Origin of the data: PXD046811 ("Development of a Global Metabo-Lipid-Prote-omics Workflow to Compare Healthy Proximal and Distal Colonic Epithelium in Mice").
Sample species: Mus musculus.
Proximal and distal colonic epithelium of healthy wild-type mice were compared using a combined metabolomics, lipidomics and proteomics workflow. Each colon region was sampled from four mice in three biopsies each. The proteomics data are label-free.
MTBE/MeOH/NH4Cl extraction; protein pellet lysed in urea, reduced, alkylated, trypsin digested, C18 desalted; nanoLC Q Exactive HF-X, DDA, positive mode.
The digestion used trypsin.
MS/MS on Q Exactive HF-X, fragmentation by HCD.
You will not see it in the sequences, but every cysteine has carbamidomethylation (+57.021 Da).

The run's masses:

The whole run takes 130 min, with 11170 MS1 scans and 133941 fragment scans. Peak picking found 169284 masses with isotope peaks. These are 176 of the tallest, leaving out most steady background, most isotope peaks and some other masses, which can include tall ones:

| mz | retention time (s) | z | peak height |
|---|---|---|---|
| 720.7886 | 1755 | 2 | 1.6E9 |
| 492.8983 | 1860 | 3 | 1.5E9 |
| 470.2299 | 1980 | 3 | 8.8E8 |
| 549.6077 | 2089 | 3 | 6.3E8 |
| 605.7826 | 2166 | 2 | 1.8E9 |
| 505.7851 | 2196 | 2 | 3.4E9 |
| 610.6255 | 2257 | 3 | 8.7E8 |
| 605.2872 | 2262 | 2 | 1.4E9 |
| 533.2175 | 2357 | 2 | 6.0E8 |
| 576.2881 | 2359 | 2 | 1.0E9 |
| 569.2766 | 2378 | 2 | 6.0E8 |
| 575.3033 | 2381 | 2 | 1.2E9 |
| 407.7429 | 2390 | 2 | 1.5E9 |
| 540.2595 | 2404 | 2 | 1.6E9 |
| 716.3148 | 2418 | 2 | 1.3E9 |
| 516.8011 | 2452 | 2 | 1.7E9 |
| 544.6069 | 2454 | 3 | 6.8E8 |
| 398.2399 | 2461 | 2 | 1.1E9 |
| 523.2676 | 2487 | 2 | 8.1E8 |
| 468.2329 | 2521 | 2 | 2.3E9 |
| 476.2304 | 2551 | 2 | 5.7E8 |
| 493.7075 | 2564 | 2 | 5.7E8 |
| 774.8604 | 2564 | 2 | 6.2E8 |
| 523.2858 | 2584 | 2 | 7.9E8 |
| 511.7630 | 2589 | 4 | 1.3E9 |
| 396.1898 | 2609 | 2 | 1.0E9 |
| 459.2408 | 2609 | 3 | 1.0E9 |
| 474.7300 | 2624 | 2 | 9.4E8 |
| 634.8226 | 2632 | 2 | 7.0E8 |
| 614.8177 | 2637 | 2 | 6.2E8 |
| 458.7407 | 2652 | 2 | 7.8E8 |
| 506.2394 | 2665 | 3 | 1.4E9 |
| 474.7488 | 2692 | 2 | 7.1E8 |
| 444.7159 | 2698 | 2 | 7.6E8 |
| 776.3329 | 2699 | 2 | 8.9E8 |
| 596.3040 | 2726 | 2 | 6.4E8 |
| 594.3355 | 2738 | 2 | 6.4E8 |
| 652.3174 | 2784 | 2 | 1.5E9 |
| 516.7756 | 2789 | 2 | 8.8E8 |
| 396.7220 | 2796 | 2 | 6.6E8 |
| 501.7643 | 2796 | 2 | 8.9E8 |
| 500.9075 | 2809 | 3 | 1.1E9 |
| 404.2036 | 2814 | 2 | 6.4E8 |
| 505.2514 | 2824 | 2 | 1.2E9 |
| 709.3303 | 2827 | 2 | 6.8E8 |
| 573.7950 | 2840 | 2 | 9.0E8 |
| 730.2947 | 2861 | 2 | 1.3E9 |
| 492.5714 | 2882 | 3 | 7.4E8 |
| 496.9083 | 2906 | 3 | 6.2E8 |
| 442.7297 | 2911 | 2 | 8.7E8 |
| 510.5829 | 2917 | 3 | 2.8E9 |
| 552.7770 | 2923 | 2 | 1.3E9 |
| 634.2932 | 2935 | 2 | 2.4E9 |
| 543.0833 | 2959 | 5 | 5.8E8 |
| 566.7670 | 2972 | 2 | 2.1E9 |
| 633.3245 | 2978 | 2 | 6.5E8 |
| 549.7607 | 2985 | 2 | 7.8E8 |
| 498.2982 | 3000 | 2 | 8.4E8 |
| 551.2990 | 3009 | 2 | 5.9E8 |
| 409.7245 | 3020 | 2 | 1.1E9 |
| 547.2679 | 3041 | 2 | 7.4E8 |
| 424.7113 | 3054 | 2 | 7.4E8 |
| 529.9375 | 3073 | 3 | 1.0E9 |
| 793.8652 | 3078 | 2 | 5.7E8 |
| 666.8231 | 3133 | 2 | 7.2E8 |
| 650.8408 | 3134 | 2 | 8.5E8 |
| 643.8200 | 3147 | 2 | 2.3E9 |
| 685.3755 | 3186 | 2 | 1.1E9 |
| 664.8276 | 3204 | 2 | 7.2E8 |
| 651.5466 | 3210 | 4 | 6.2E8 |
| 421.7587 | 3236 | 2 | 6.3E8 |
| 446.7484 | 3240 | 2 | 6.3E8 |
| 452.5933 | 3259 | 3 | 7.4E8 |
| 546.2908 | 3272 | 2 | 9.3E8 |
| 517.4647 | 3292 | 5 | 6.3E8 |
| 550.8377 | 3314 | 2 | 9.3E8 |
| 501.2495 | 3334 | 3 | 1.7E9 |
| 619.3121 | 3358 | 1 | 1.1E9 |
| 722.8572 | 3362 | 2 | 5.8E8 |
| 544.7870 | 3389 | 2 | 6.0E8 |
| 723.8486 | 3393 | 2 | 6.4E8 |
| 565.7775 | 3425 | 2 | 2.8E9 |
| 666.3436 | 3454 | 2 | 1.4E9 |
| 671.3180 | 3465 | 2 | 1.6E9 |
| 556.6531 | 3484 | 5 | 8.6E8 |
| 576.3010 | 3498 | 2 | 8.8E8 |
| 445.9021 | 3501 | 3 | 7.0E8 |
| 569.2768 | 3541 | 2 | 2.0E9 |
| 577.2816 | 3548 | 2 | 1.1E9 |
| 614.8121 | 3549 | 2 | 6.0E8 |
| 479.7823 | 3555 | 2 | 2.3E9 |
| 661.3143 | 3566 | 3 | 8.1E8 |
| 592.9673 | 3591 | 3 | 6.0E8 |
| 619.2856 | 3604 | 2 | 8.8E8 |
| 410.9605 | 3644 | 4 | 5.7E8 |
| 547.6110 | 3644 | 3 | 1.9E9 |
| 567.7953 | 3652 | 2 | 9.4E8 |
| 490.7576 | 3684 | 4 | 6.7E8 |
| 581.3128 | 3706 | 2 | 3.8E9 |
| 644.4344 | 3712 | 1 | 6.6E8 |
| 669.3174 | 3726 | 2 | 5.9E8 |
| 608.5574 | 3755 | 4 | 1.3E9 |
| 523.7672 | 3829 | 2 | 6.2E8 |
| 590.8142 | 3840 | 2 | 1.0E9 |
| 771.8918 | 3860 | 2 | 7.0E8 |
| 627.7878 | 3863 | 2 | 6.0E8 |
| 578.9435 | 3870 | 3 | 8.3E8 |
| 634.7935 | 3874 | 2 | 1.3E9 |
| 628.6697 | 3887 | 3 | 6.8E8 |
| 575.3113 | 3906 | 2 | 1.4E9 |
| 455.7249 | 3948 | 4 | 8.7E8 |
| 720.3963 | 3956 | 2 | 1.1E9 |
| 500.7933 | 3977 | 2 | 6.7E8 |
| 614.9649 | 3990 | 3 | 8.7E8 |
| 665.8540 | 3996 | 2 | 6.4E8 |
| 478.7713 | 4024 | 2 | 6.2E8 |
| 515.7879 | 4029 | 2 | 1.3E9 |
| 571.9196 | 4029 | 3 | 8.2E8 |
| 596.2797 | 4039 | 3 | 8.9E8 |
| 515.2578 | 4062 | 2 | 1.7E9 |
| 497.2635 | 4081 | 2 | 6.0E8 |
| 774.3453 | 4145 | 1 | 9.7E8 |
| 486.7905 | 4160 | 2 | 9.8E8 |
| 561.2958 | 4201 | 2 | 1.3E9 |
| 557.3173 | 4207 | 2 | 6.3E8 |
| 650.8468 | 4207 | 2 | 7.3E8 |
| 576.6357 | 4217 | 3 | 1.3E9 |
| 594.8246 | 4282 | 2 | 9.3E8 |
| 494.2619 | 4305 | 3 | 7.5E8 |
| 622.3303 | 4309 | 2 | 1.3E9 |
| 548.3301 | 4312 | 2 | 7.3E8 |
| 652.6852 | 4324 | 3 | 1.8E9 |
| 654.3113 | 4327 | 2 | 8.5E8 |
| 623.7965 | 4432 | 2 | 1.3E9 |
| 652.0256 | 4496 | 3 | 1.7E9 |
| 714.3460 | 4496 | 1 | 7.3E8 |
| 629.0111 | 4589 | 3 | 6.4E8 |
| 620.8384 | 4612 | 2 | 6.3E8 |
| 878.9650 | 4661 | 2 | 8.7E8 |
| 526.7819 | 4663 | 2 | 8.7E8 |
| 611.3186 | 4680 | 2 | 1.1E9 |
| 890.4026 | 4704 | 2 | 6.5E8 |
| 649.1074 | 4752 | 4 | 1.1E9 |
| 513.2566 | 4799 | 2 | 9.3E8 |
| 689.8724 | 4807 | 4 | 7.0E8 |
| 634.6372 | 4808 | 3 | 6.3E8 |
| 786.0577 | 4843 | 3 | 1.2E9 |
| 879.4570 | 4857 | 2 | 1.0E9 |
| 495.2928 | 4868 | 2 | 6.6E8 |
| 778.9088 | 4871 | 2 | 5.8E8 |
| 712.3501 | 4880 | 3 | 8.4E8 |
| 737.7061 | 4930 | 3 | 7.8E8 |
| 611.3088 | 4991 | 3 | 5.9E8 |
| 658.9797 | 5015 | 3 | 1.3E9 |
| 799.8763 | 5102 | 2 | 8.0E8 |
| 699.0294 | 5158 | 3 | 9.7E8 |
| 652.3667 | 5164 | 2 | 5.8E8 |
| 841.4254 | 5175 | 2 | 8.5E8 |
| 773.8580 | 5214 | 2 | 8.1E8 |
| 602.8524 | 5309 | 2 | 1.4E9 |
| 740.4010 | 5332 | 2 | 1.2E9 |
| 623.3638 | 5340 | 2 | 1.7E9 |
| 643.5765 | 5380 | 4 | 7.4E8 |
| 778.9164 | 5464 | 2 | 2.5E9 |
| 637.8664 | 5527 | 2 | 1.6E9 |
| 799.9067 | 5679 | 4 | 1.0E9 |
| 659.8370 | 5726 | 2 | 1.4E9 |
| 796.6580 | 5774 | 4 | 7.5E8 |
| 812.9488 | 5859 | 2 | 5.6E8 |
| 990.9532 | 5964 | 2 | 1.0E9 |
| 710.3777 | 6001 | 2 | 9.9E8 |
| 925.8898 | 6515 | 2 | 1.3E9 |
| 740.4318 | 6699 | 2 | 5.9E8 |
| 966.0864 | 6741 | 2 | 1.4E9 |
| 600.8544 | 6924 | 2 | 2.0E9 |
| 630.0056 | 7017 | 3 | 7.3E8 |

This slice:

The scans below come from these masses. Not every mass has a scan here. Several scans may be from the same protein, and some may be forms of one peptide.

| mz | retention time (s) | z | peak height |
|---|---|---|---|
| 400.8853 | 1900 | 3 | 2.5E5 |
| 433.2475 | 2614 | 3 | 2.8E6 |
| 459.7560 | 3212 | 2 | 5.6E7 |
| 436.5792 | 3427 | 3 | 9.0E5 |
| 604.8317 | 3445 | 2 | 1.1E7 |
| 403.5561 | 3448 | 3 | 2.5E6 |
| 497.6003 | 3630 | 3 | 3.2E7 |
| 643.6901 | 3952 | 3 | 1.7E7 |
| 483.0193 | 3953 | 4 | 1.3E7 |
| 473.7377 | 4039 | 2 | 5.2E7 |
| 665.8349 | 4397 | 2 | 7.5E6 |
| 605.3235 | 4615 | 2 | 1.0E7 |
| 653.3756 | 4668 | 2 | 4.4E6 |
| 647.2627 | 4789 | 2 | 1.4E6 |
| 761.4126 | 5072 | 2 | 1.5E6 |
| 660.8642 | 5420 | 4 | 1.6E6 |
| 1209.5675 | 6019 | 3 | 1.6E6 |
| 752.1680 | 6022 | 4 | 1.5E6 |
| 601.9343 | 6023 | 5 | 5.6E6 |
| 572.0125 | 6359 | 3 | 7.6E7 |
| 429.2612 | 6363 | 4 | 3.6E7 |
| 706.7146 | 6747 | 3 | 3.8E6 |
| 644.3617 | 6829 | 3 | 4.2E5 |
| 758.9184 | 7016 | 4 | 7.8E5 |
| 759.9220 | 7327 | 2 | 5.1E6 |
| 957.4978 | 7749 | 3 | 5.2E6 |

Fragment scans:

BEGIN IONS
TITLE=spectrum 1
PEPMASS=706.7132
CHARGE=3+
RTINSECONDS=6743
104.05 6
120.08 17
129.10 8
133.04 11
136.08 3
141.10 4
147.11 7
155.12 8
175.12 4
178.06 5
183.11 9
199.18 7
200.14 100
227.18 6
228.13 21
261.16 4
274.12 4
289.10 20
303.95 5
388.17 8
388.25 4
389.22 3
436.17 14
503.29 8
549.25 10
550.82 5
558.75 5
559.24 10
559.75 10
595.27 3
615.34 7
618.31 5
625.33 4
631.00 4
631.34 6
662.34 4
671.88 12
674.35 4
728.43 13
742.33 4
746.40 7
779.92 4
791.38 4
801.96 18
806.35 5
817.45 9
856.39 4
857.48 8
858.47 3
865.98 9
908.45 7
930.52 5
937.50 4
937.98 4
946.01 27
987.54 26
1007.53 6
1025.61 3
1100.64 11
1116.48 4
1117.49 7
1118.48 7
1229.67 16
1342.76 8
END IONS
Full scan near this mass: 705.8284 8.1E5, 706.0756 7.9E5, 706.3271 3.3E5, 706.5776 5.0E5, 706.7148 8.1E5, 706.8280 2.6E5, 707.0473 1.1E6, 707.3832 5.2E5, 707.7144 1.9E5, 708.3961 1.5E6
Match: NICQFLIEIGLAKDDQLK (very high)
Interpreted peaks: 120.08 (immonium F), 129.10 (y1-H2O), 133.04 (immonium C(cam)), 147.11 (y1), 199.18 (int LI-CO), 200.14 (a2), 227.18 (int LI), 228.13 (b2), 261.16 (int FL), 274.12 (int IC), 289.10 (int CQ), 388.17 (b3), 388.25 (y3), 389.22 (int QFL), 436.17 (int CQF), 503.29 (y4), 549.25 (int ICQF), 550.82 (y10(2+)), 615.34 (y11(2+)), 618.31 (y5), 631.00 (y16(3+)), 631.34 (y16(3+) iso1), 671.88 (y12(2+)), 728.43 (y13(2+)), 746.40 (y6), 801.96 (y14(2+)), 817.45 (y7), 857.48 (y15-NH3(2+)), 865.98 (y15(2+)), 930.52 (y8), 937.50 (y16-NH3(2+)), 946.01 (y16(2+)), 987.54 (y9), 1100.64 (y10), 1229.67 (y11), 1342.76 (y12)

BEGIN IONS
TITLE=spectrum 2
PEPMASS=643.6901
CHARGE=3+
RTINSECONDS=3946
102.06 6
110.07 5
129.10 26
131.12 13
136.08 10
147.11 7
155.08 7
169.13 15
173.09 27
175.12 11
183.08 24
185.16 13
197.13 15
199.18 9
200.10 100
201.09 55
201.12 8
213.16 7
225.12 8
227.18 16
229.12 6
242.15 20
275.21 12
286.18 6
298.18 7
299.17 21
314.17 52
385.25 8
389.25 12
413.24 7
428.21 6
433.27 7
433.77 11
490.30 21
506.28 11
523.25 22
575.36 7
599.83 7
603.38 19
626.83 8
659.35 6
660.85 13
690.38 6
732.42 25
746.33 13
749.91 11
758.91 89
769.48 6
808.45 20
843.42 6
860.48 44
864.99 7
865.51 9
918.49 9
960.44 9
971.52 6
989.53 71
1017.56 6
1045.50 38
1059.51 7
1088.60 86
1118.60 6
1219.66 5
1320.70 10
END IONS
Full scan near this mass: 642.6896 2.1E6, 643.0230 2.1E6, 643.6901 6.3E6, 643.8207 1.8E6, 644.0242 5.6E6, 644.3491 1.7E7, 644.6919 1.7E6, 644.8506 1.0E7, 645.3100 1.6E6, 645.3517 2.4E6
Match: AEIVPVTTTVLDDKGDKK (very high)
Interpreted peaks: 102.06 (immonium E), 129.10 (y1-H2O), 147.11 (y1), 173.09 (a2), 183.08 (b2-H2O), 201.09 (b2), 275.21 (y2), 286.18 (a3), 298.18 (int PVT), 314.17 (b3), 385.25 (a4), 413.24 (b4), 575.36 (y5), 660.85 (y12(2+)), 690.38 (y6), 749.91 (y14-H2O(2+)), 758.91 (y14(2+)), 808.45 (y15(2+)), 864.99 (y16(2+)), 918.49 (y8), 1017.56 (y9), 1118.60 (y10), 1219.66 (y11), 1320.70 (y12)
Further peaks fit a co-eluting peptide: AQVEQELTTLR [z=2] - 175.12 (y1), 200.10 (b2), 299.17 (b3), 389.25 (y3), 428.21 (b4), 490.30 (y4), 603.38 (y5), 732.42 (y6), 860.48 (y7), 989.53 (y8), 1088.60 (y9)

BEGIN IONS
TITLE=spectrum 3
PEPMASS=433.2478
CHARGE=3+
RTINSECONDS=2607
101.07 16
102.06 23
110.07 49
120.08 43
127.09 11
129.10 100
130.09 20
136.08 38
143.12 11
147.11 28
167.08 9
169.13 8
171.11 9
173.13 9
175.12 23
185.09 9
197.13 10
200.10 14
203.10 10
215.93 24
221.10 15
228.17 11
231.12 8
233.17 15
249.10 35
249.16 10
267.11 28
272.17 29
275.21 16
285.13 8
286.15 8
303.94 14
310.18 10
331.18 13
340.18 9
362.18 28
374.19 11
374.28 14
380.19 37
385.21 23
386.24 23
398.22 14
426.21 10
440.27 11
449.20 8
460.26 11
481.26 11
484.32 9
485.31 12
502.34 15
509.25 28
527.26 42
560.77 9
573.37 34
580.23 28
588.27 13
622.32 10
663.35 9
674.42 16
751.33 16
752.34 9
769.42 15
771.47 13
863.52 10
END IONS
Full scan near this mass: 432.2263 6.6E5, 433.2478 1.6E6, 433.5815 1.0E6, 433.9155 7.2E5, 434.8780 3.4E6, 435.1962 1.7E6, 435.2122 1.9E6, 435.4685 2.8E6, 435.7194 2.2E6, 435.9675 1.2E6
Match: EHLFPTAQVKK (very high)
Interpreted peaks: 101.07 (immonium Q), 102.06 (a1), 110.07 (immonium H), 120.08 (immonium F), 129.10 (y1-H2O), 130.09 (y1-NH3), 147.11 (y1), 200.10 (int AQ), 228.17 (int VK), 249.10 (b2-H2O), 267.11 (b2), 275.21 (y2), 362.18 (b3-H2O), 374.28 (y3), 380.19 (b3), 386.24 (y7(2+)), 398.22 (int HLF), 484.32 (y4-H2O), 485.31 (y4-NH3), 509.25 (b4-H2O), 527.26 (b4), 573.37 (y5), 674.42 (y6), 771.47 (y7)

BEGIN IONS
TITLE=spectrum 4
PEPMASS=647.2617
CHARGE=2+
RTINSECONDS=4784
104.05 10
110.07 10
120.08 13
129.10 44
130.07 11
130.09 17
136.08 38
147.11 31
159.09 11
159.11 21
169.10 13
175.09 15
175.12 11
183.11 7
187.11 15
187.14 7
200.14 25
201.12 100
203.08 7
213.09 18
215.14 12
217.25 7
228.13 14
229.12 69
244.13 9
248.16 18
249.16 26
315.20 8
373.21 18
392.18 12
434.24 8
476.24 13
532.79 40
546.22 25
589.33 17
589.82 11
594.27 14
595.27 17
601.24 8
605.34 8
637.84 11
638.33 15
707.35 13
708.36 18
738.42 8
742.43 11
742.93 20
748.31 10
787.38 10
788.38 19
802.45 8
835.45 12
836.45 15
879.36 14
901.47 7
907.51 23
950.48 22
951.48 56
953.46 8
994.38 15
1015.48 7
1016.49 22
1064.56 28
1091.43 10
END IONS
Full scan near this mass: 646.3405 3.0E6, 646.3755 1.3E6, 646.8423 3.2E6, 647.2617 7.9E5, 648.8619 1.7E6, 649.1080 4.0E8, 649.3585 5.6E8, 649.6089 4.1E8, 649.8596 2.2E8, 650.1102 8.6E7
Match: MAPDMFYCMK (very high)
Interpreted peaks: 104.05 (immonium M), 120.08 (immonium F), 129.10 (y1-H2O), 130.09 (y1-NH3), 136.08 (immonium Y), 147.11 (y1), 175.09 (a2), 203.08 (b2), 546.22 (y8(2+)), 748.31 (y5), 879.36 (y6), 994.38 (y7), 1091.43 (y8)
Further peaks fit a co-eluting peptide: DLIDKICWTK [z=2] - 229.12 (b2), 248.16 (y2), 434.24 (y3), 594.27 (y4), 707.35 (y5), 835.45 (y6), 950.48 (y7)

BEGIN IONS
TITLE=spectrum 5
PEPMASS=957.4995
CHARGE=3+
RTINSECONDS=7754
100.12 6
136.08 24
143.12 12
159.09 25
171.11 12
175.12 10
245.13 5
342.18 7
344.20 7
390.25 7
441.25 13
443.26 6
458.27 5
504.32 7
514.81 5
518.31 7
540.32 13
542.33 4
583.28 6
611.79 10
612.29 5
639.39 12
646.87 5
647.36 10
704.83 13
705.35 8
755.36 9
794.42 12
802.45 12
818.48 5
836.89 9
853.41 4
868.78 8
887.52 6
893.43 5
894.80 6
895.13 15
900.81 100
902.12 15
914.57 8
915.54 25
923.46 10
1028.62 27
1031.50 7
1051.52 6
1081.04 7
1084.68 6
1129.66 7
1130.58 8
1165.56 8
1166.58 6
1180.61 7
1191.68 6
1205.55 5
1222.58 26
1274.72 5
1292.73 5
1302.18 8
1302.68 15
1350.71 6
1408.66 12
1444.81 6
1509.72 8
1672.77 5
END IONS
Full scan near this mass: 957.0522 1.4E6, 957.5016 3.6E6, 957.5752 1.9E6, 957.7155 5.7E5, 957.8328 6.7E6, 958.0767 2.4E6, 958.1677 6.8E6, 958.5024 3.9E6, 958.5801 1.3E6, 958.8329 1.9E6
Match: VAPPFVVVYLIYTWGNQEFEQSKR (very high)
Interpreted peaks: 136.08 (immonium Y), 143.12 (a2), 159.09 (immonium W), 171.11 (b2), 175.12 (y1), 245.13 (int PF), 342.18 (int PPF), 344.20 (int PFV), 390.25 (y3), 441.25 (int PPFV), 443.26 (int PFVV), 518.31 (y4), 540.32 (int PPFVV), 542.33 (int PFVVV), 583.28 (y9(2+)), 611.79 (y10(2+)), 639.39 (int PPFVVV), 704.83 (y11(2+)), 755.36 (y12(2+)), 794.42 (y6), 836.89 (y13(2+)), 893.43 (y14(2+)), 923.46 (y7), 1051.52 (y8), 1081.04 (y17(2+)), 1130.58 (y18(2+)), 1165.56 (y9), 1205.55 (y10-NH3), 1222.58 (y10), 1302.18 (y21(2+)), 1302.68 (y21(2+) iso1), 1408.66 (y11), 1444.81 (b13-H2O), 1509.72 (y12), 1672.77 (y13)

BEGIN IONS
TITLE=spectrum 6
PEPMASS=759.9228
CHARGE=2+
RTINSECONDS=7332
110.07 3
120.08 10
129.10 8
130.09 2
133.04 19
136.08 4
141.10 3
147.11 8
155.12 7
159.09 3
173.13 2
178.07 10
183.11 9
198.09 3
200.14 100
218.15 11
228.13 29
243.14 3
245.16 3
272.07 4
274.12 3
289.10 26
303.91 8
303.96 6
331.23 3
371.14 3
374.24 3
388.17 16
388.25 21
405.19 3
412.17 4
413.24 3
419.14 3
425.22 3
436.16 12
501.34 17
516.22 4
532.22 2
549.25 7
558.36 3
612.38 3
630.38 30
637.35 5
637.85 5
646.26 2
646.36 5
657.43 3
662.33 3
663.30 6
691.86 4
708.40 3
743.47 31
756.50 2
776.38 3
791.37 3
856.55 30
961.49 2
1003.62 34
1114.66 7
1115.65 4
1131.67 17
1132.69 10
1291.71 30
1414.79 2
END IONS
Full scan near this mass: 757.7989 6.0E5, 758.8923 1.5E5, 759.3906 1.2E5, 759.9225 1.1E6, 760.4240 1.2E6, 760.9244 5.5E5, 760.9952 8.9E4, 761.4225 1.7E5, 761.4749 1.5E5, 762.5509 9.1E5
Relative to scan 1, the neutral mass is about 599.29 Da lighter. Shared peaks include scan 1's b2, b3 and y1. Moved by the same mass: that scan's y8 to 331.23 (y3 here), y9 to 388.25 (y4 here), y10 to 501.34 (y5 here), y11 to 630.38 (y6 here), y12 to 743.47 (y7 here).
Match: NICQFLIEIGLAK (very high)
Interpreted peaks: 120.08 (immonium F), 129.10 (y1-H2O), 130.09 (y1-NH3), 133.04 (immonium C(cam)), 147.11 (y1), 200.14 (a2), 218.15 (y2), 228.13 (b2), 243.14 (int IE), 274.12 (int IC), 289.10 (int CQ), 331.23 (y3), 371.14 (b3-NH3), 374.24 (int FLI), 388.17 (b3), 388.25 (y4), 413.24 (int IEIG), 436.16 (int CQF), 501.34 (y5), 516.22 (b4), 549.25 (int ICQF), 612.38 (y6-H2O), 630.38 (y6), 637.35 (y11-H2O(2+)), 637.85 (y11-H2O(2+) iso1), 646.36 (y11(2+)), 663.30 (b5), 743.47 (y7), 776.38 (b6), 856.55 (y8), 1003.62 (y9), 1131.67 (y10), 1291.71 (y11)

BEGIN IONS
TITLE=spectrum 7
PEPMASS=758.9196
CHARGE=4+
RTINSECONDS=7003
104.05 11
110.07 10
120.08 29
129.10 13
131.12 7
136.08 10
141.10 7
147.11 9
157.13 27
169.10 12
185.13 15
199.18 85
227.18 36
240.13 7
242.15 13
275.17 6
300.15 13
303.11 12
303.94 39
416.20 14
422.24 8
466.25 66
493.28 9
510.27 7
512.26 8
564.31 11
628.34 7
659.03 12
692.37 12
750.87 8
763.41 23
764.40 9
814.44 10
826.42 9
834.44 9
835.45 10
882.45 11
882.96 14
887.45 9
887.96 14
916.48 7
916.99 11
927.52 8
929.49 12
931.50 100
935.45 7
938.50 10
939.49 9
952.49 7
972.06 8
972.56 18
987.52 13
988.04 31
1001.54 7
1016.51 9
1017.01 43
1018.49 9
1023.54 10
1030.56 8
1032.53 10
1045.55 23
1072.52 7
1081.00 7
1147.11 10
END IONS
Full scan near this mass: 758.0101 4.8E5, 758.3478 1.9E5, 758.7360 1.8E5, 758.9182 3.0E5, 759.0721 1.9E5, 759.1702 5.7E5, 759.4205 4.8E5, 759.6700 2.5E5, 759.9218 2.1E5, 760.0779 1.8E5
Match: LLGNMIVIVLGHHLGK[Carbamyl]DFTPAAQAAFQK (very low)
Interpreted peaks: 104.05 (immonium M), 110.07 (immonium H), 120.08 (immonium F), 129.10 (y1-H2O), 141.10 (int PA-CO), 147.11 (y1), 169.10 (int PA), 199.18 (a2), 227.18 (b2), 240.13 (int PAA), 275.17 (y2), 303.11 (int GNM), 416.20 (int LGNM), 422.24 (y3), 466.25 (y9(2+)), 493.28 (y4), 512.26 (b5-NH3), 564.31 (y5), 692.37 (y6), 763.41 (y7), 834.44 (y8), 835.45 (y23(3+)), 927.52 (b17(2+)), 931.50 (y9), 1032.53 (y10)

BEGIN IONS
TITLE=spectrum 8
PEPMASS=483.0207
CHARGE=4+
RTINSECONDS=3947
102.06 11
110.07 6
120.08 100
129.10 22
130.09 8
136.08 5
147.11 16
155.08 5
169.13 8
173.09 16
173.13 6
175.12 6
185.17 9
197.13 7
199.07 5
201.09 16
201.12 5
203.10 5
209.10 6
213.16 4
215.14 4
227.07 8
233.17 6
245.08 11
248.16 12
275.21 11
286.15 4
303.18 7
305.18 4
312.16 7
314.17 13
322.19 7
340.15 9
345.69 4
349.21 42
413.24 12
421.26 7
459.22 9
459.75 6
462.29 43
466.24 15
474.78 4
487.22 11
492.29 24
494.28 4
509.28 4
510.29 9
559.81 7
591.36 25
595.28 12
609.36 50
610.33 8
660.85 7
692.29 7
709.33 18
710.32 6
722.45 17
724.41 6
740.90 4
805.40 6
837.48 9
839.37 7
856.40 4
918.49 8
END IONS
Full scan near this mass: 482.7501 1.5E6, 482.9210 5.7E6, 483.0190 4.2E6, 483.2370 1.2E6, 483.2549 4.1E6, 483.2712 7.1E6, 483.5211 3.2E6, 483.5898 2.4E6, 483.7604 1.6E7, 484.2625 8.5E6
Same neutral mass as scan 2, at another charge and at about the same time. Shared peaks include that scan's b2, b3, b4, y1, y2, y8 and y12(2+).
Match: AEIVPVTTTVLDDKGDKK (very high)
Interpreted peaks: 102.06 (immonium E), 129.10 (y1-H2O), 130.09 (y1-NH3), 147.11 (y1), 173.09 (a2), 201.09 (b2), 275.21 (y2), 314.17 (b3), 345.69 (y6(2+)), 413.24 (b4), 459.75 (y8(2+)), 509.28 (y9(2+)), 510.29 (b5), 559.81 (y10(2+)), 609.36 (b6), 610.33 (y11(2+)), 660.85 (y12(2+)), 805.40 (y7), 918.49 (y8)
Further peaks fit a co-eluting peptide: AHLVAVFNEYQR [z=3] - 209.10 (b2), 303.18 (y2), 322.19 (b3), 421.26 (b4), 466.24 (y3), 492.29 (b5), 591.36 (b6), 595.28 (y4), 709.33 (y5), 856.40 (y6)

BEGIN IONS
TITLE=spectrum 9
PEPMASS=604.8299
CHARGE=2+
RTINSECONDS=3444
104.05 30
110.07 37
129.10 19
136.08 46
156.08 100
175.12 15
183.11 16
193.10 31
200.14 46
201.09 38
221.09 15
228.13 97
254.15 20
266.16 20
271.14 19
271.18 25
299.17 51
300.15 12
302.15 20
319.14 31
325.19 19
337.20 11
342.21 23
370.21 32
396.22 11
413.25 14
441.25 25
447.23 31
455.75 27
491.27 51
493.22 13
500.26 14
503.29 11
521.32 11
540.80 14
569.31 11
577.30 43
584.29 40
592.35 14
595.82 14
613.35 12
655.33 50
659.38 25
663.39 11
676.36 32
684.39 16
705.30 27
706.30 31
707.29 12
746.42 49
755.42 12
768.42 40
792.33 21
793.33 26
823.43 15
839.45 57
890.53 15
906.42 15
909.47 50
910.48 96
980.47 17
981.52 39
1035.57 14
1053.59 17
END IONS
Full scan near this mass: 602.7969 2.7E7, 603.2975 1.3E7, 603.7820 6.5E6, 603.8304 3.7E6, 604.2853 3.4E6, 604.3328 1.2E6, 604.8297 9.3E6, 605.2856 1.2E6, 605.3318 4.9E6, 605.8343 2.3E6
Match: AGVAAALAHKYH (very high)
Interpreted peaks: 110.07 (immonium H), 136.08 (immonium Y), 156.08 (y1), 200.14 (a3), 228.13 (b3), 266.16 (int HK), 271.18 (a4), 299.17 (b4), 319.14 (y2), 337.20 (int AHK), 342.21 (a5), 370.21 (b5), 413.25 (a6), 441.25 (b6), 447.23 (y3), 455.75 (y8(2+)), 491.27 (y9(2+)), 500.26 (int AHKY), 540.80 (y10(2+)), 569.31 (y11(2+)), 584.29 (y4), 595.82 (parent-H2O(2+)), 655.33 (y5), 768.42 (y6), 839.45 (y7), 890.53 (b10), 910.48 (y8), 981.52 (y9), 1035.57 (b11-H2O), 1053.59 (b11)

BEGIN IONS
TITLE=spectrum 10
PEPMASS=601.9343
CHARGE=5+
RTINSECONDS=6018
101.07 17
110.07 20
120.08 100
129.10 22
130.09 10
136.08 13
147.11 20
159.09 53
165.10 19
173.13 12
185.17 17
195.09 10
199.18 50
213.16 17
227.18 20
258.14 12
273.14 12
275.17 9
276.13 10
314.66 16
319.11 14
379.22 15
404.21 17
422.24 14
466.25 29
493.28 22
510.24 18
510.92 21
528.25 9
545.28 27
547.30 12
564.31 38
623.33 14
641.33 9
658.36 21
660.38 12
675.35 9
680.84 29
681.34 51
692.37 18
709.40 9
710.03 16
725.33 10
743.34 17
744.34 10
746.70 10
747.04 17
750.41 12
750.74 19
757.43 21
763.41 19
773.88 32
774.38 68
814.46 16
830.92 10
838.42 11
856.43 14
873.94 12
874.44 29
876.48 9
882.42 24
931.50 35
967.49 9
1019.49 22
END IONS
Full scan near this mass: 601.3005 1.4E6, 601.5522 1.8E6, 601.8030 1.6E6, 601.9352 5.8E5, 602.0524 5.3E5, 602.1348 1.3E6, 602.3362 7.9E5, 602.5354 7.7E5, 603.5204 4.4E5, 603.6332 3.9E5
Match: LLGNM[Oxidation]IVIVLGHHLGKDFTPAAQAAFQK (high)
Interpreted peaks: 101.07 (immonium Q), 110.07 (immonium H), 120.08 (immonium F), 129.10 (y1-H2O), 130.09 (y1-NH3), 147.11 (y1), 185.17 (int IV-CO), 195.09 (int GH), 199.18 (a2), 213.16 (int IV), 227.18 (b2), 258.14 (y2-NH3), 275.17 (y2), 319.11 (int GNM[Oxidation]), 422.24 (y3), 466.25 (y9(2+)), 493.28 (y4), 528.25 (b5-NH3), 545.28 (b5), 564.31 (y5), 641.33 (b6-NH3), 658.36 (b6), 675.35 (y6-NH3), 692.37 (y6), 750.41 (y21(3+)), 750.74 (y21(3+) iso1), 757.43 (b7), 763.41 (y7), 931.50 (y9)

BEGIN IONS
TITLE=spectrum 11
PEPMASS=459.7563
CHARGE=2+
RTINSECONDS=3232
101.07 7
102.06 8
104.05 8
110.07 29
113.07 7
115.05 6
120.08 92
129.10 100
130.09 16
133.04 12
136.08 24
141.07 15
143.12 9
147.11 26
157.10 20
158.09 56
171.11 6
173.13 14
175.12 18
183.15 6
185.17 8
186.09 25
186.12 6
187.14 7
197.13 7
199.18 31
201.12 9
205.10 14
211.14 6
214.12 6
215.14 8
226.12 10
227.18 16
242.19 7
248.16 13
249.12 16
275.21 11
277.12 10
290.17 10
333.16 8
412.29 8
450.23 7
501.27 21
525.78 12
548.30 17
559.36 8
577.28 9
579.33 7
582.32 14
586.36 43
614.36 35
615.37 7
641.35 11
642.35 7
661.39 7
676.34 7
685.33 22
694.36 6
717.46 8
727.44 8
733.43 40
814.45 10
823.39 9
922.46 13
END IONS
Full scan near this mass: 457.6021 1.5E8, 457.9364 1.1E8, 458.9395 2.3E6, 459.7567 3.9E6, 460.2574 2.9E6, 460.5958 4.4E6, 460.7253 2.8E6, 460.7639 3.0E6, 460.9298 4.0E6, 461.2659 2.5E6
Match: NAFGAPLTK (high)
Interpreted peaks: 120.08 (immonium F), 129.10 (y1-H2O), 130.09 (y1-NH3), 147.11 (y1), 158.09 (a2), 186.09 (b2), 226.12 (int GAP), 248.16 (y2), 333.16 (b3), 586.36 (y6), 733.43 (y7)

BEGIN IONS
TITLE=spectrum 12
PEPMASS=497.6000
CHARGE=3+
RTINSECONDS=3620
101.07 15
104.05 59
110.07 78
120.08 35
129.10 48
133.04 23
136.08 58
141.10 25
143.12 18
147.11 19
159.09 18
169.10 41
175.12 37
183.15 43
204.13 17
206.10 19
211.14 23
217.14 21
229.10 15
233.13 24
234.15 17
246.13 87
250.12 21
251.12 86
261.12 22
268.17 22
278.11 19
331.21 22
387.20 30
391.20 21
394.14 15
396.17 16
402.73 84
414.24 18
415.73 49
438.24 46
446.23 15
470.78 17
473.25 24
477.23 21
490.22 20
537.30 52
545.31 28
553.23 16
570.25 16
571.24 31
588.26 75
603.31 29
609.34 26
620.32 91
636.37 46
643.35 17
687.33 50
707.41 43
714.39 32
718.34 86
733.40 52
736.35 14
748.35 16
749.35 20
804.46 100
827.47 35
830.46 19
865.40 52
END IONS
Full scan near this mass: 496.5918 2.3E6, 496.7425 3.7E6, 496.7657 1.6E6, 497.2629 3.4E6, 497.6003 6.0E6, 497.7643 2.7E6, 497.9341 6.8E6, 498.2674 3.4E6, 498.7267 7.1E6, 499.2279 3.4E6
Match: CLNYILAQKPDR (high)
Interpreted peaks: 101.07 (immonium Q), 133.04 (a1), 136.08 (immonium Y), 175.12 (y1), 246.13 (a2), 387.20 (y3), 414.24 (y7(2+)), 470.78 (y8(2+)), 609.34 (y10(2+)), 643.35 (y5), 714.39 (y6), 827.47 (y7)
Further peaks fit a co-eluting peptide: KDESQVPAVVGFSK [z=3] - 147.11 (y1), 234.15 (y2), 438.24 (y4), 537.30 (y5), 588.26 (b5), 636.37 (y6), 687.33 (b6), 707.41 (y7), 804.46 (y8)

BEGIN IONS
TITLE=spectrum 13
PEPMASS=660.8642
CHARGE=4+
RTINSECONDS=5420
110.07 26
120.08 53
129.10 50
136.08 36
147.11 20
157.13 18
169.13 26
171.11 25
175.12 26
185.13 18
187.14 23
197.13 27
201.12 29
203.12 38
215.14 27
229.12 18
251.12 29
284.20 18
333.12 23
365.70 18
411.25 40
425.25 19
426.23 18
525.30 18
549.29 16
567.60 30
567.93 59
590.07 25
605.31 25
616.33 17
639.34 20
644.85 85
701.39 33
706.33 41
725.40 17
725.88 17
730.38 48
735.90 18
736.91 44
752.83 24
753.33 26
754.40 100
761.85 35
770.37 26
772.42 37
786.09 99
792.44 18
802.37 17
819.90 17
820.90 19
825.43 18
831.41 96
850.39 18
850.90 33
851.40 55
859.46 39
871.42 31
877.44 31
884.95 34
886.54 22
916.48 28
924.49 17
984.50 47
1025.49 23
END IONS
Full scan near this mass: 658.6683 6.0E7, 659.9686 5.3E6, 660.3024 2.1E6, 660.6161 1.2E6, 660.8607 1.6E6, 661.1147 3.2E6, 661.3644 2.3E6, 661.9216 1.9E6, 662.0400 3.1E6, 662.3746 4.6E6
Match: LGIPAEKVNPLGGAIALGHPLGCTGAR via the M+1 peak (low) / LGIPAEKVN[Deamidated]PLGGAIALGHPLGCTGAR (very low)
Deamidation and a 13C precursor both add about 1 Da.
Interpreted peaks under the best match: 110.07 (immonium H), 171.11 (b2), 175.12 (y1), 284.20 (b3), 426.23 (int PAEK), 525.30 (int PAEKV), 605.31 (y12(2+)), 725.88 (y15(2+)), 754.40 (y16(2+)), 786.09 (y24(3+)), 831.41 (y8), 859.46 (y18(2+)), 916.48 (y19(2+)), 1025.49 (y10)

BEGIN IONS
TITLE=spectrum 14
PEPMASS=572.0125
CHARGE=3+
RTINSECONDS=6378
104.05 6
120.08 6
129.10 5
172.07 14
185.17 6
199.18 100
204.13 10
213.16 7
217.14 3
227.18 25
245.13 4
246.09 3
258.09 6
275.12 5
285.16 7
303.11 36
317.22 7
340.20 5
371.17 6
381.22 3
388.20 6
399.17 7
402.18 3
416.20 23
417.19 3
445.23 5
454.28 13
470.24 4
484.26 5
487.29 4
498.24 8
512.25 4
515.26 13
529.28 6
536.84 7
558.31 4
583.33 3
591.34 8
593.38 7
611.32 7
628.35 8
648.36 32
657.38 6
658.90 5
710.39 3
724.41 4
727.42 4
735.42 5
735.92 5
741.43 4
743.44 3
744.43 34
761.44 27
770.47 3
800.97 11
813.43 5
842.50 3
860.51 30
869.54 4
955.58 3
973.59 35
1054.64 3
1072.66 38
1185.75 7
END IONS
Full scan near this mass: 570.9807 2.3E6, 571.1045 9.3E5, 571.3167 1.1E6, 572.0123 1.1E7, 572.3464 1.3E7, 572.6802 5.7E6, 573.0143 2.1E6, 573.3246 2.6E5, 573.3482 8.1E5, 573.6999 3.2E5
Match: LLGNMIVIVLGHHLGK (very high)
Interpreted peaks: 104.05 (immonium M), 129.10 (y1-H2O), 172.07 (int GN), 185.17 (int IV-CO), 199.18 (a2), 204.13 (y2), 213.16 (int IV), 217.14 (int MI-CO), 227.18 (b2), 245.13 (int MI), 246.09 (int NM), 285.16 (int LGN), 303.11 (int GNM), 317.22 (y3), 381.22 (y7(2+)), 416.20 (int LGNM), 445.23 (int LGHH), 454.28 (y4), 512.25 (b5-NH3), 529.28 (b5), 536.84 (y10(2+)), 591.34 (y5), 593.38 (y11(2+)), 648.36 (y6), 658.90 (y12(2+)), 724.41 (b7-NH3), 741.43 (b7), 744.43 (y14(2+)), 761.44 (y7), 800.97 (y15(2+)), 860.51 (y8), 973.59 (y9), 1072.66 (y10), 1185.75 (y11)

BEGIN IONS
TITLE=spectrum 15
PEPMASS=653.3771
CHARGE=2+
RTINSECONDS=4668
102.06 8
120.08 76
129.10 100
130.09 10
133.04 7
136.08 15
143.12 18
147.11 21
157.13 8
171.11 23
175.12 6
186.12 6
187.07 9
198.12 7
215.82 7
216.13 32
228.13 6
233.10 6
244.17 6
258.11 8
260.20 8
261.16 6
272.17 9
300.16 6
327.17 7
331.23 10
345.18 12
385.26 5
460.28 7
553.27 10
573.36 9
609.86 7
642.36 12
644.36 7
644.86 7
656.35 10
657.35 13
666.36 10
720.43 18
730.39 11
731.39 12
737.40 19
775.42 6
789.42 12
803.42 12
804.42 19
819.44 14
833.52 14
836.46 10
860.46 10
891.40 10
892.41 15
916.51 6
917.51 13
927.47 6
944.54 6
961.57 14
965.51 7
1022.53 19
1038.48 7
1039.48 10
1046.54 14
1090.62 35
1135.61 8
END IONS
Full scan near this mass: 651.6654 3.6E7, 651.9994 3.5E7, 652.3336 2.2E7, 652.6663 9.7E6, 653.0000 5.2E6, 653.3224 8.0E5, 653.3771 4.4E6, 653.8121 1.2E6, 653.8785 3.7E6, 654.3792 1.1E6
Match: SKEQLFLEALK (very high)
Interpreted peaks: 102.06 (immonium E), 120.08 (immonium F), 129.10 (y1-H2O), 130.09 (y1-NH3), 147.11 (y1), 198.12 (b2-H2O), 216.13 (b2), 260.20 (y2), 327.17 (b3-H2O), 331.23 (y3), 345.18 (b3), 460.28 (y4), 573.36 (y5), 609.86 (y10(2+)), 644.86 (parent-NH3(2+)), 720.43 (y6), 833.52 (y7), 944.54 (y8-NH3), 961.57 (y8), 1090.62 (y9)
Further peaks fit a co-eluting peptide: AVLGEVALYSGAR [z=2] - 171.11 (b2), 175.12 (y1), 553.27 (y5), 666.36 (y6), 737.40 (y7), 836.46 (y8), 916.51 (b9), 965.51 (y9), 1022.53 (y10), 1135.61 (y11)

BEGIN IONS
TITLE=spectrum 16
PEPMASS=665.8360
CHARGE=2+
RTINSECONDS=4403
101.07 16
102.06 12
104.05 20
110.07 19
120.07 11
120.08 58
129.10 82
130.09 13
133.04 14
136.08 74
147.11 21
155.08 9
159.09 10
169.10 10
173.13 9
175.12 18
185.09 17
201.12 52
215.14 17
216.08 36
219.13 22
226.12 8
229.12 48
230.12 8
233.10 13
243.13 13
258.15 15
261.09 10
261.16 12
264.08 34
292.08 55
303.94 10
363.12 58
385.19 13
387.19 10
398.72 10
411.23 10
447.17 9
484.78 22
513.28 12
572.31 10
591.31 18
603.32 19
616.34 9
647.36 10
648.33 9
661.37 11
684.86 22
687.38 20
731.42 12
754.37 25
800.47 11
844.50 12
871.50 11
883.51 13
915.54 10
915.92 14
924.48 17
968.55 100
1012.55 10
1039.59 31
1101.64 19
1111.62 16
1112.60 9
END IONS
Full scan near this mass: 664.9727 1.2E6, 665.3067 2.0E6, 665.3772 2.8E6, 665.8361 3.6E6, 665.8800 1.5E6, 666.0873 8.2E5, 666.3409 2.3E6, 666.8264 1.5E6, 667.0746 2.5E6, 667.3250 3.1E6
Match: CMAPALAQEALR (very high)
Interpreted peaks: 101.07 (immonium Q), 102.06 (immonium E), 104.05 (immonium M), 133.04 (a1), 175.12 (y1), 264.08 (a2), 292.08 (b2), 363.12 (b3), 484.78 (y9(2+)), 616.34 (y5), 687.38 (y6), 800.47 (y7), 871.50 (y8), 968.55 (y9), 1039.59 (y10)

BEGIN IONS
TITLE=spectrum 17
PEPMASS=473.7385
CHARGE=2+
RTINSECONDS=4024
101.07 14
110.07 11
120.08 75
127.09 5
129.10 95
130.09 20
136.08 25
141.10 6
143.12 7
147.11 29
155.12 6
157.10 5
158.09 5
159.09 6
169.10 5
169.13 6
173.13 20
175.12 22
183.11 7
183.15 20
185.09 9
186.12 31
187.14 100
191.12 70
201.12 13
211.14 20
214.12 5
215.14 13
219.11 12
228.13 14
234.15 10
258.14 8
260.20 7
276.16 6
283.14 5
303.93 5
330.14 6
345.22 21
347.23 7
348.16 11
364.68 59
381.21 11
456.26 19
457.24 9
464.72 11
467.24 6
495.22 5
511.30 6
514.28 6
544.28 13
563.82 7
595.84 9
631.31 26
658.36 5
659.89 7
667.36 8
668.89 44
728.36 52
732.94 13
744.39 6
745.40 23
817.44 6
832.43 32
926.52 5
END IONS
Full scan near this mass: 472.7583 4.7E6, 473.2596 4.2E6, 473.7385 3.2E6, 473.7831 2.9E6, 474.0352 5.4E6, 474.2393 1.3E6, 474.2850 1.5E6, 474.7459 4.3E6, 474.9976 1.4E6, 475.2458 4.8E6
Match: AFPSYFSK (very high)
Interpreted peaks: 120.08 (immonium F), 129.10 (y1-H2O), 130.09 (y1-NH3), 136.08 (immonium Y), 147.11 (y1), 191.12 (a2), 219.11 (b2), 234.15 (y2), 330.14 (int PSY-H2O), 348.16 (int PSY), 364.68 (y6(2+)), 381.21 (y3), 495.22 (int FPSY), 544.28 (y4), 631.31 (y5), 728.36 (y6)

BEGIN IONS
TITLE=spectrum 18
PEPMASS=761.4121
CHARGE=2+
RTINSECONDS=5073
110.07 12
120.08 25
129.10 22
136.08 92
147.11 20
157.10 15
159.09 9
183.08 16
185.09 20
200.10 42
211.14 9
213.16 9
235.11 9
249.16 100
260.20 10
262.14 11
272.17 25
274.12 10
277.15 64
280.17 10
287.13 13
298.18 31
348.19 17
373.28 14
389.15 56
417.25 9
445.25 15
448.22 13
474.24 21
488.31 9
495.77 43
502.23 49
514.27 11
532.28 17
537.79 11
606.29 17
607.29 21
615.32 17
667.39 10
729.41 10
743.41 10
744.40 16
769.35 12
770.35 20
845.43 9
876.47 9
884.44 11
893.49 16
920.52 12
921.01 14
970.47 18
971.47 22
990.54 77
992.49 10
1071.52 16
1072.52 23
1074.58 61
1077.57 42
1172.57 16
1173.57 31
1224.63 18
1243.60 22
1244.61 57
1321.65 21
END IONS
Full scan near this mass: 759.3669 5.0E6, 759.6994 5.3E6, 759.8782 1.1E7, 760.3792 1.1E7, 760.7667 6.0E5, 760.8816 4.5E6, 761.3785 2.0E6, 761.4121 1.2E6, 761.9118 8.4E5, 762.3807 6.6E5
Match: SPLFSPPEGPQLPR (high)
Interpreted peaks: 120.08 (immonium F), 157.10 (a2), 185.09 (b2), 272.17 (y2), 280.17 (b3-H2O), 298.18 (b3), 445.25 (b4), 495.77 (y9(2+)), 514.27 (b5-H2O), 532.28 (b5), 667.39 (y6), 893.49 (y8), 990.54 (y9), 1077.57 (y10), 1224.63 (y11)
Further peaks fit a co-eluting peptide: LYATTSLYSAWDK [z=2] - 147.11 (y1), 262.14 (y2), 277.15 (b2), 348.19 (b3), 448.22 (y3), 606.29 (y5), 769.35 (y6)

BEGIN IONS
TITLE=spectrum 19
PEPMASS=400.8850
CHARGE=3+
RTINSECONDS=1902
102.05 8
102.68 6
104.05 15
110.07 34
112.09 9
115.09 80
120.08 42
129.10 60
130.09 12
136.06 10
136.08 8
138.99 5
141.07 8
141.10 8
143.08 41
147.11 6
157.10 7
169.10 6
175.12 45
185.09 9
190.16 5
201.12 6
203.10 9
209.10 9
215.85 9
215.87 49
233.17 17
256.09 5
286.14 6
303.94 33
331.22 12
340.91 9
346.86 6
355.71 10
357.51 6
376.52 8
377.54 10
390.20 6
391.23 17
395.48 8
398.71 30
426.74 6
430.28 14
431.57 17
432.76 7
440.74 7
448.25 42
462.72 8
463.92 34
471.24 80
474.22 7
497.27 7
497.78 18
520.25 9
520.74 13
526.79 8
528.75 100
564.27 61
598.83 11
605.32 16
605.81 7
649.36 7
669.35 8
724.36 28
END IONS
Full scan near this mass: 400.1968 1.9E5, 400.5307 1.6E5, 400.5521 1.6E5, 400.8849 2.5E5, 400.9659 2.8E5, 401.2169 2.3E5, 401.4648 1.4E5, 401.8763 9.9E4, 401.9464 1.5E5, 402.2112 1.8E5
Match: no reliable match

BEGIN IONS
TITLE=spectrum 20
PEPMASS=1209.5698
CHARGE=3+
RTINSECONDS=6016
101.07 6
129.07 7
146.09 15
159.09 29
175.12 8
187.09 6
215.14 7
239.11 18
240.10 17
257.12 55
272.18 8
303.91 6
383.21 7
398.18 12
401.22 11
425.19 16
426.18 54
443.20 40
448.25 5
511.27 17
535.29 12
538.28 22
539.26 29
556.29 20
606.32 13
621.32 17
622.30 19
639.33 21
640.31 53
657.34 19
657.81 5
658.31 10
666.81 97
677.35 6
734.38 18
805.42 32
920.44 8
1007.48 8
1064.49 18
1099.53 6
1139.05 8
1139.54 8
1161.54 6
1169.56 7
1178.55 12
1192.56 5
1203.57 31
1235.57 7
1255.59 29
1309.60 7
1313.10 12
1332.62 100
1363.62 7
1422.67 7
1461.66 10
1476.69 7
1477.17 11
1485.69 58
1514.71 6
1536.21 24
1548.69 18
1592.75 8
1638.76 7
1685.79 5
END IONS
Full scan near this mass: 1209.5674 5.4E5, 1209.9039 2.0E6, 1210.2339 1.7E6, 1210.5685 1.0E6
Match: QQWITPFTN[Deamidated]GDKIGCFALSEPGNGSDAGAASTTAR (very high)
Interpreted peaks: 101.07 (a1), 129.07 (int AG), 159.09 (immonium W), 175.12 (y1), 215.14 (int IT), 239.11 (b2-H2O), 240.10 (b2-NH3), 257.12 (b2), 383.21 (int WIT-H2O), 401.22 (int WIT), 425.19 (b3-H2O), 426.18 (b3-NH3), 443.20 (b3), 448.25 (y4), 535.29 (y5), 538.28 (b4-H2O), 539.26 (b4-NH3), 556.29 (b4), 606.32 (y6), 639.33 (b5-H2O), 640.31 (b5-NH3), 657.34 (b5), 657.81 (y15-H2O(2+)), 666.81 (y15(2+)), 677.35 (y7), 734.38 (y8), 805.42 (y9), 920.44 (y10), 1007.48 (y11), 1064.49 (y12), 1099.53 (b9-H2O), 1139.54 (b20-NH3(2+)), 1169.56 (y24(2+)), 1178.55 (y13), 1203.57 (parent-H2O(3+)), 1235.57 (y14), 1255.59 (y26(2+)), 1313.10 (y27(2+)), 1332.62 (y15), 1363.62 (y28(2+)), 1461.66 (y16), 1476.69 (y30-H2O(2+)), 1477.17 (y30-NH3(2+)), 1485.69 (y30(2+)), 1536.21 (y31(2+)), 1548.69 (y17), 1592.75 (y32(2+)), 1685.79 (y33(2+))

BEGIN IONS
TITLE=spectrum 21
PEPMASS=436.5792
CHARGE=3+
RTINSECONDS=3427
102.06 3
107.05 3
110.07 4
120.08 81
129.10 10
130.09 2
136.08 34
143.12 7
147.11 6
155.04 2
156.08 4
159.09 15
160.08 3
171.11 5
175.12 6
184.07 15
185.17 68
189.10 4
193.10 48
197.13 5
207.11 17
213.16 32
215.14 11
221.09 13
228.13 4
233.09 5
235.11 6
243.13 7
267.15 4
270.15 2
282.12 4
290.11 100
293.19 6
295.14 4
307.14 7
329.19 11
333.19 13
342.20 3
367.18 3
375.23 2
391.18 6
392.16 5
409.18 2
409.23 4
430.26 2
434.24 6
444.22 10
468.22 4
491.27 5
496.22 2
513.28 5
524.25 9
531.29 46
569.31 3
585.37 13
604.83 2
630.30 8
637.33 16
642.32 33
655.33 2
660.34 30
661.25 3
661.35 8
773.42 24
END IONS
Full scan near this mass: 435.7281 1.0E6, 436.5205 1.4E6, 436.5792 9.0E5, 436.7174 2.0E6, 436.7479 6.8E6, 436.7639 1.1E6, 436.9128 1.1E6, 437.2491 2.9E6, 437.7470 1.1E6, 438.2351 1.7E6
Compared with scan 9, this peptide measures about 99.07 Da heavier. The peaks in common include scan 9's y1, y5, y9(2+) and y11(2+).
Match: VAGVAAALAHKYH (low)
Interpreted peaks: 110.07 (immonium H), 136.08 (immonium Y), 143.12 (a2), 156.08 (y1), 160.08 (y2(2+)), 171.11 (b2), 228.13 (b3), 491.27 (y9(2+)), 569.31 (y11(2+)), 604.83 (y12(2+)), 655.33 (y5)

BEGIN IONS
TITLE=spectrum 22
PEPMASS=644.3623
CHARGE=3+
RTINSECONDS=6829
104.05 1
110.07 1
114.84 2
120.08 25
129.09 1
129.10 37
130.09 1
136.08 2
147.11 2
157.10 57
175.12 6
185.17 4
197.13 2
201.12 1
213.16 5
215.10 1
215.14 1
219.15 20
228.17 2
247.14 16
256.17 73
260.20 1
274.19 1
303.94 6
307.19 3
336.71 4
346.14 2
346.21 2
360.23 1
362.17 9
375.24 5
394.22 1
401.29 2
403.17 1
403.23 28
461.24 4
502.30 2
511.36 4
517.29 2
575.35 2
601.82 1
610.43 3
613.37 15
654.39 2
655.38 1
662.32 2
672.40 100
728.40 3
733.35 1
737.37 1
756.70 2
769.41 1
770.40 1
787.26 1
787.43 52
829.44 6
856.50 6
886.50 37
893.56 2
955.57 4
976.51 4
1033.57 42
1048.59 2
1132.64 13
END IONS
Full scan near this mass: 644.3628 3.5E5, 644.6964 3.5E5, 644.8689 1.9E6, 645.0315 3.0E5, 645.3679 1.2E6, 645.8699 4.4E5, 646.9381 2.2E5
Match: KLVAVVMDVFTDPDLLR (high)
Interpreted peaks: 104.05 (immonium M), 120.08 (immonium F), 175.12 (y1), 307.19 (y5(2+)), 401.29 (y3), 511.36 (b5), 610.43 (b6), 613.37 (y5), 829.44 (y7), 856.50 (b8), 955.57 (b9), 976.51 (y8)

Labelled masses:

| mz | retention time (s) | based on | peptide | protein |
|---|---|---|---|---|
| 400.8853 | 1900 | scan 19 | no label | - |
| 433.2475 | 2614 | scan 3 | EHLFPTAQVKK | Acads |
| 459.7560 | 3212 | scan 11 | NAFGAPLTK | Acads |
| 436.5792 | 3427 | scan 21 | VAGVAAALAHKYH (uncertain) | Hbb-bs, if the peptide is right |
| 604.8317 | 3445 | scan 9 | AGVAAALAHKYH | Hbb-bs |
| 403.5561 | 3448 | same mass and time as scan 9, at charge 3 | AGVAAALAHKYH | Hbb-bs |
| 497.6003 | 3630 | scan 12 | CLNYILAQKPDR | Tradd |
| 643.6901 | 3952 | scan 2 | AEIVPVTTTVLDDKGDKK | Acaa1a |
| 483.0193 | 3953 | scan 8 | AEIVPVTTTVLDDKGDKK | Acaa1a |
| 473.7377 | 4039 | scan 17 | AFPSYFSK | Uqcrq |
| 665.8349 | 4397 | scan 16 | CMAPALAQEALR | Tradd |
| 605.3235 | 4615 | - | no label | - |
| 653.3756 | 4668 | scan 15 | SKEQLFLEALK | Fcgrt |
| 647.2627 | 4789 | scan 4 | MAPDMFYCMK | Gpt2 |
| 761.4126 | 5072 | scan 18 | SPLFSPPEGPQLPR | Fam83e |
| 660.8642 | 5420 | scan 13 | LGIPAEKVNPLGGAIALGHPLGCTGAR via the M+1 peak (only a guess) | Acaa1a (or a close relative), if the peptide is right |
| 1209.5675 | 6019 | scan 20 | QQWITPFTN[Deamidated]GDKIGCFALSEPGNGSDAGAASTTAR | Acads |
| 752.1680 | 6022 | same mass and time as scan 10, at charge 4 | LLGNM[Oxidation]IVIVLGHHLGKDFTPAAQAAFQK | Hbb-bs |
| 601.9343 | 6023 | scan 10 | LLGNM[Oxidation]IVIVLGHHLGKDFTPAAQAAFQK | Hbb-bs |
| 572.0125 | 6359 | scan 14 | LLGNMIVIVLGHHLGK | Hbb-bs |
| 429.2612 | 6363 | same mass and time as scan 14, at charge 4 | LLGNMIVIVLGHHLGK | Hbb-bs |
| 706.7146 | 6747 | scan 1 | NICQFLIEIGLAKDDQLK | Eif1 |
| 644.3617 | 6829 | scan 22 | KLVAVVMDVFTDPDLLR | Fam83e |
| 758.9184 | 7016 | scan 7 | LLGNMIVIVLGHHLGK[Carbamyl]DFTPAAQAAFQK (only a guess) | Hbb-bs, if the peptide is right |
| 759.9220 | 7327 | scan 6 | NICQFLIEIGLAK | Eif1 |
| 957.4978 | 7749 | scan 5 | VAPPFVVVYLIYTWGNQEFEQSKR | Uqcrq |

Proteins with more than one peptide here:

- Scans 1 and 6: 2 peptides of Eukaryotic translation initiation factor 1 (Eif1, P48024). These scans cover residues 92-109 of its 113 residues.
- Scans 3, 11 and 20: 3 peptides of Short-chain specific acyl-CoA dehydrogenase, mitochondrial (Acads, Q07417). These scans cover residues 63-73, 137-171 and 298-306 of its 412 residues.
- Scans 5 and 17: 2 peptides of Cytochrome b-c1 complex subunit 8 (Uqcrq, Q9CQ69). These scans cover residues 26-33 and 49-72 of its 82 residues.
- Scans 9, 10 and 14: 3 peptides of Beta-globin (Hbb-bs, A8DUK4). These scans cover residues 106-133 and 136-147 of its 147 residues. Scans 7 and 21 may belong here too.
- Scans 12 and 16: 2 peptides of Tumor necrosis factor receptor type 1-associated DEATH domain protein (Tradd, Q3U0V2). These scans cover residues 102-113 and 135-146 of its 310 residues.
- Scans 18 and 22: 2 peptides of Protein FAM83E (Fam83e, Q80XS7). These scans cover residues 158-174 and 301-314 of its 481 residues.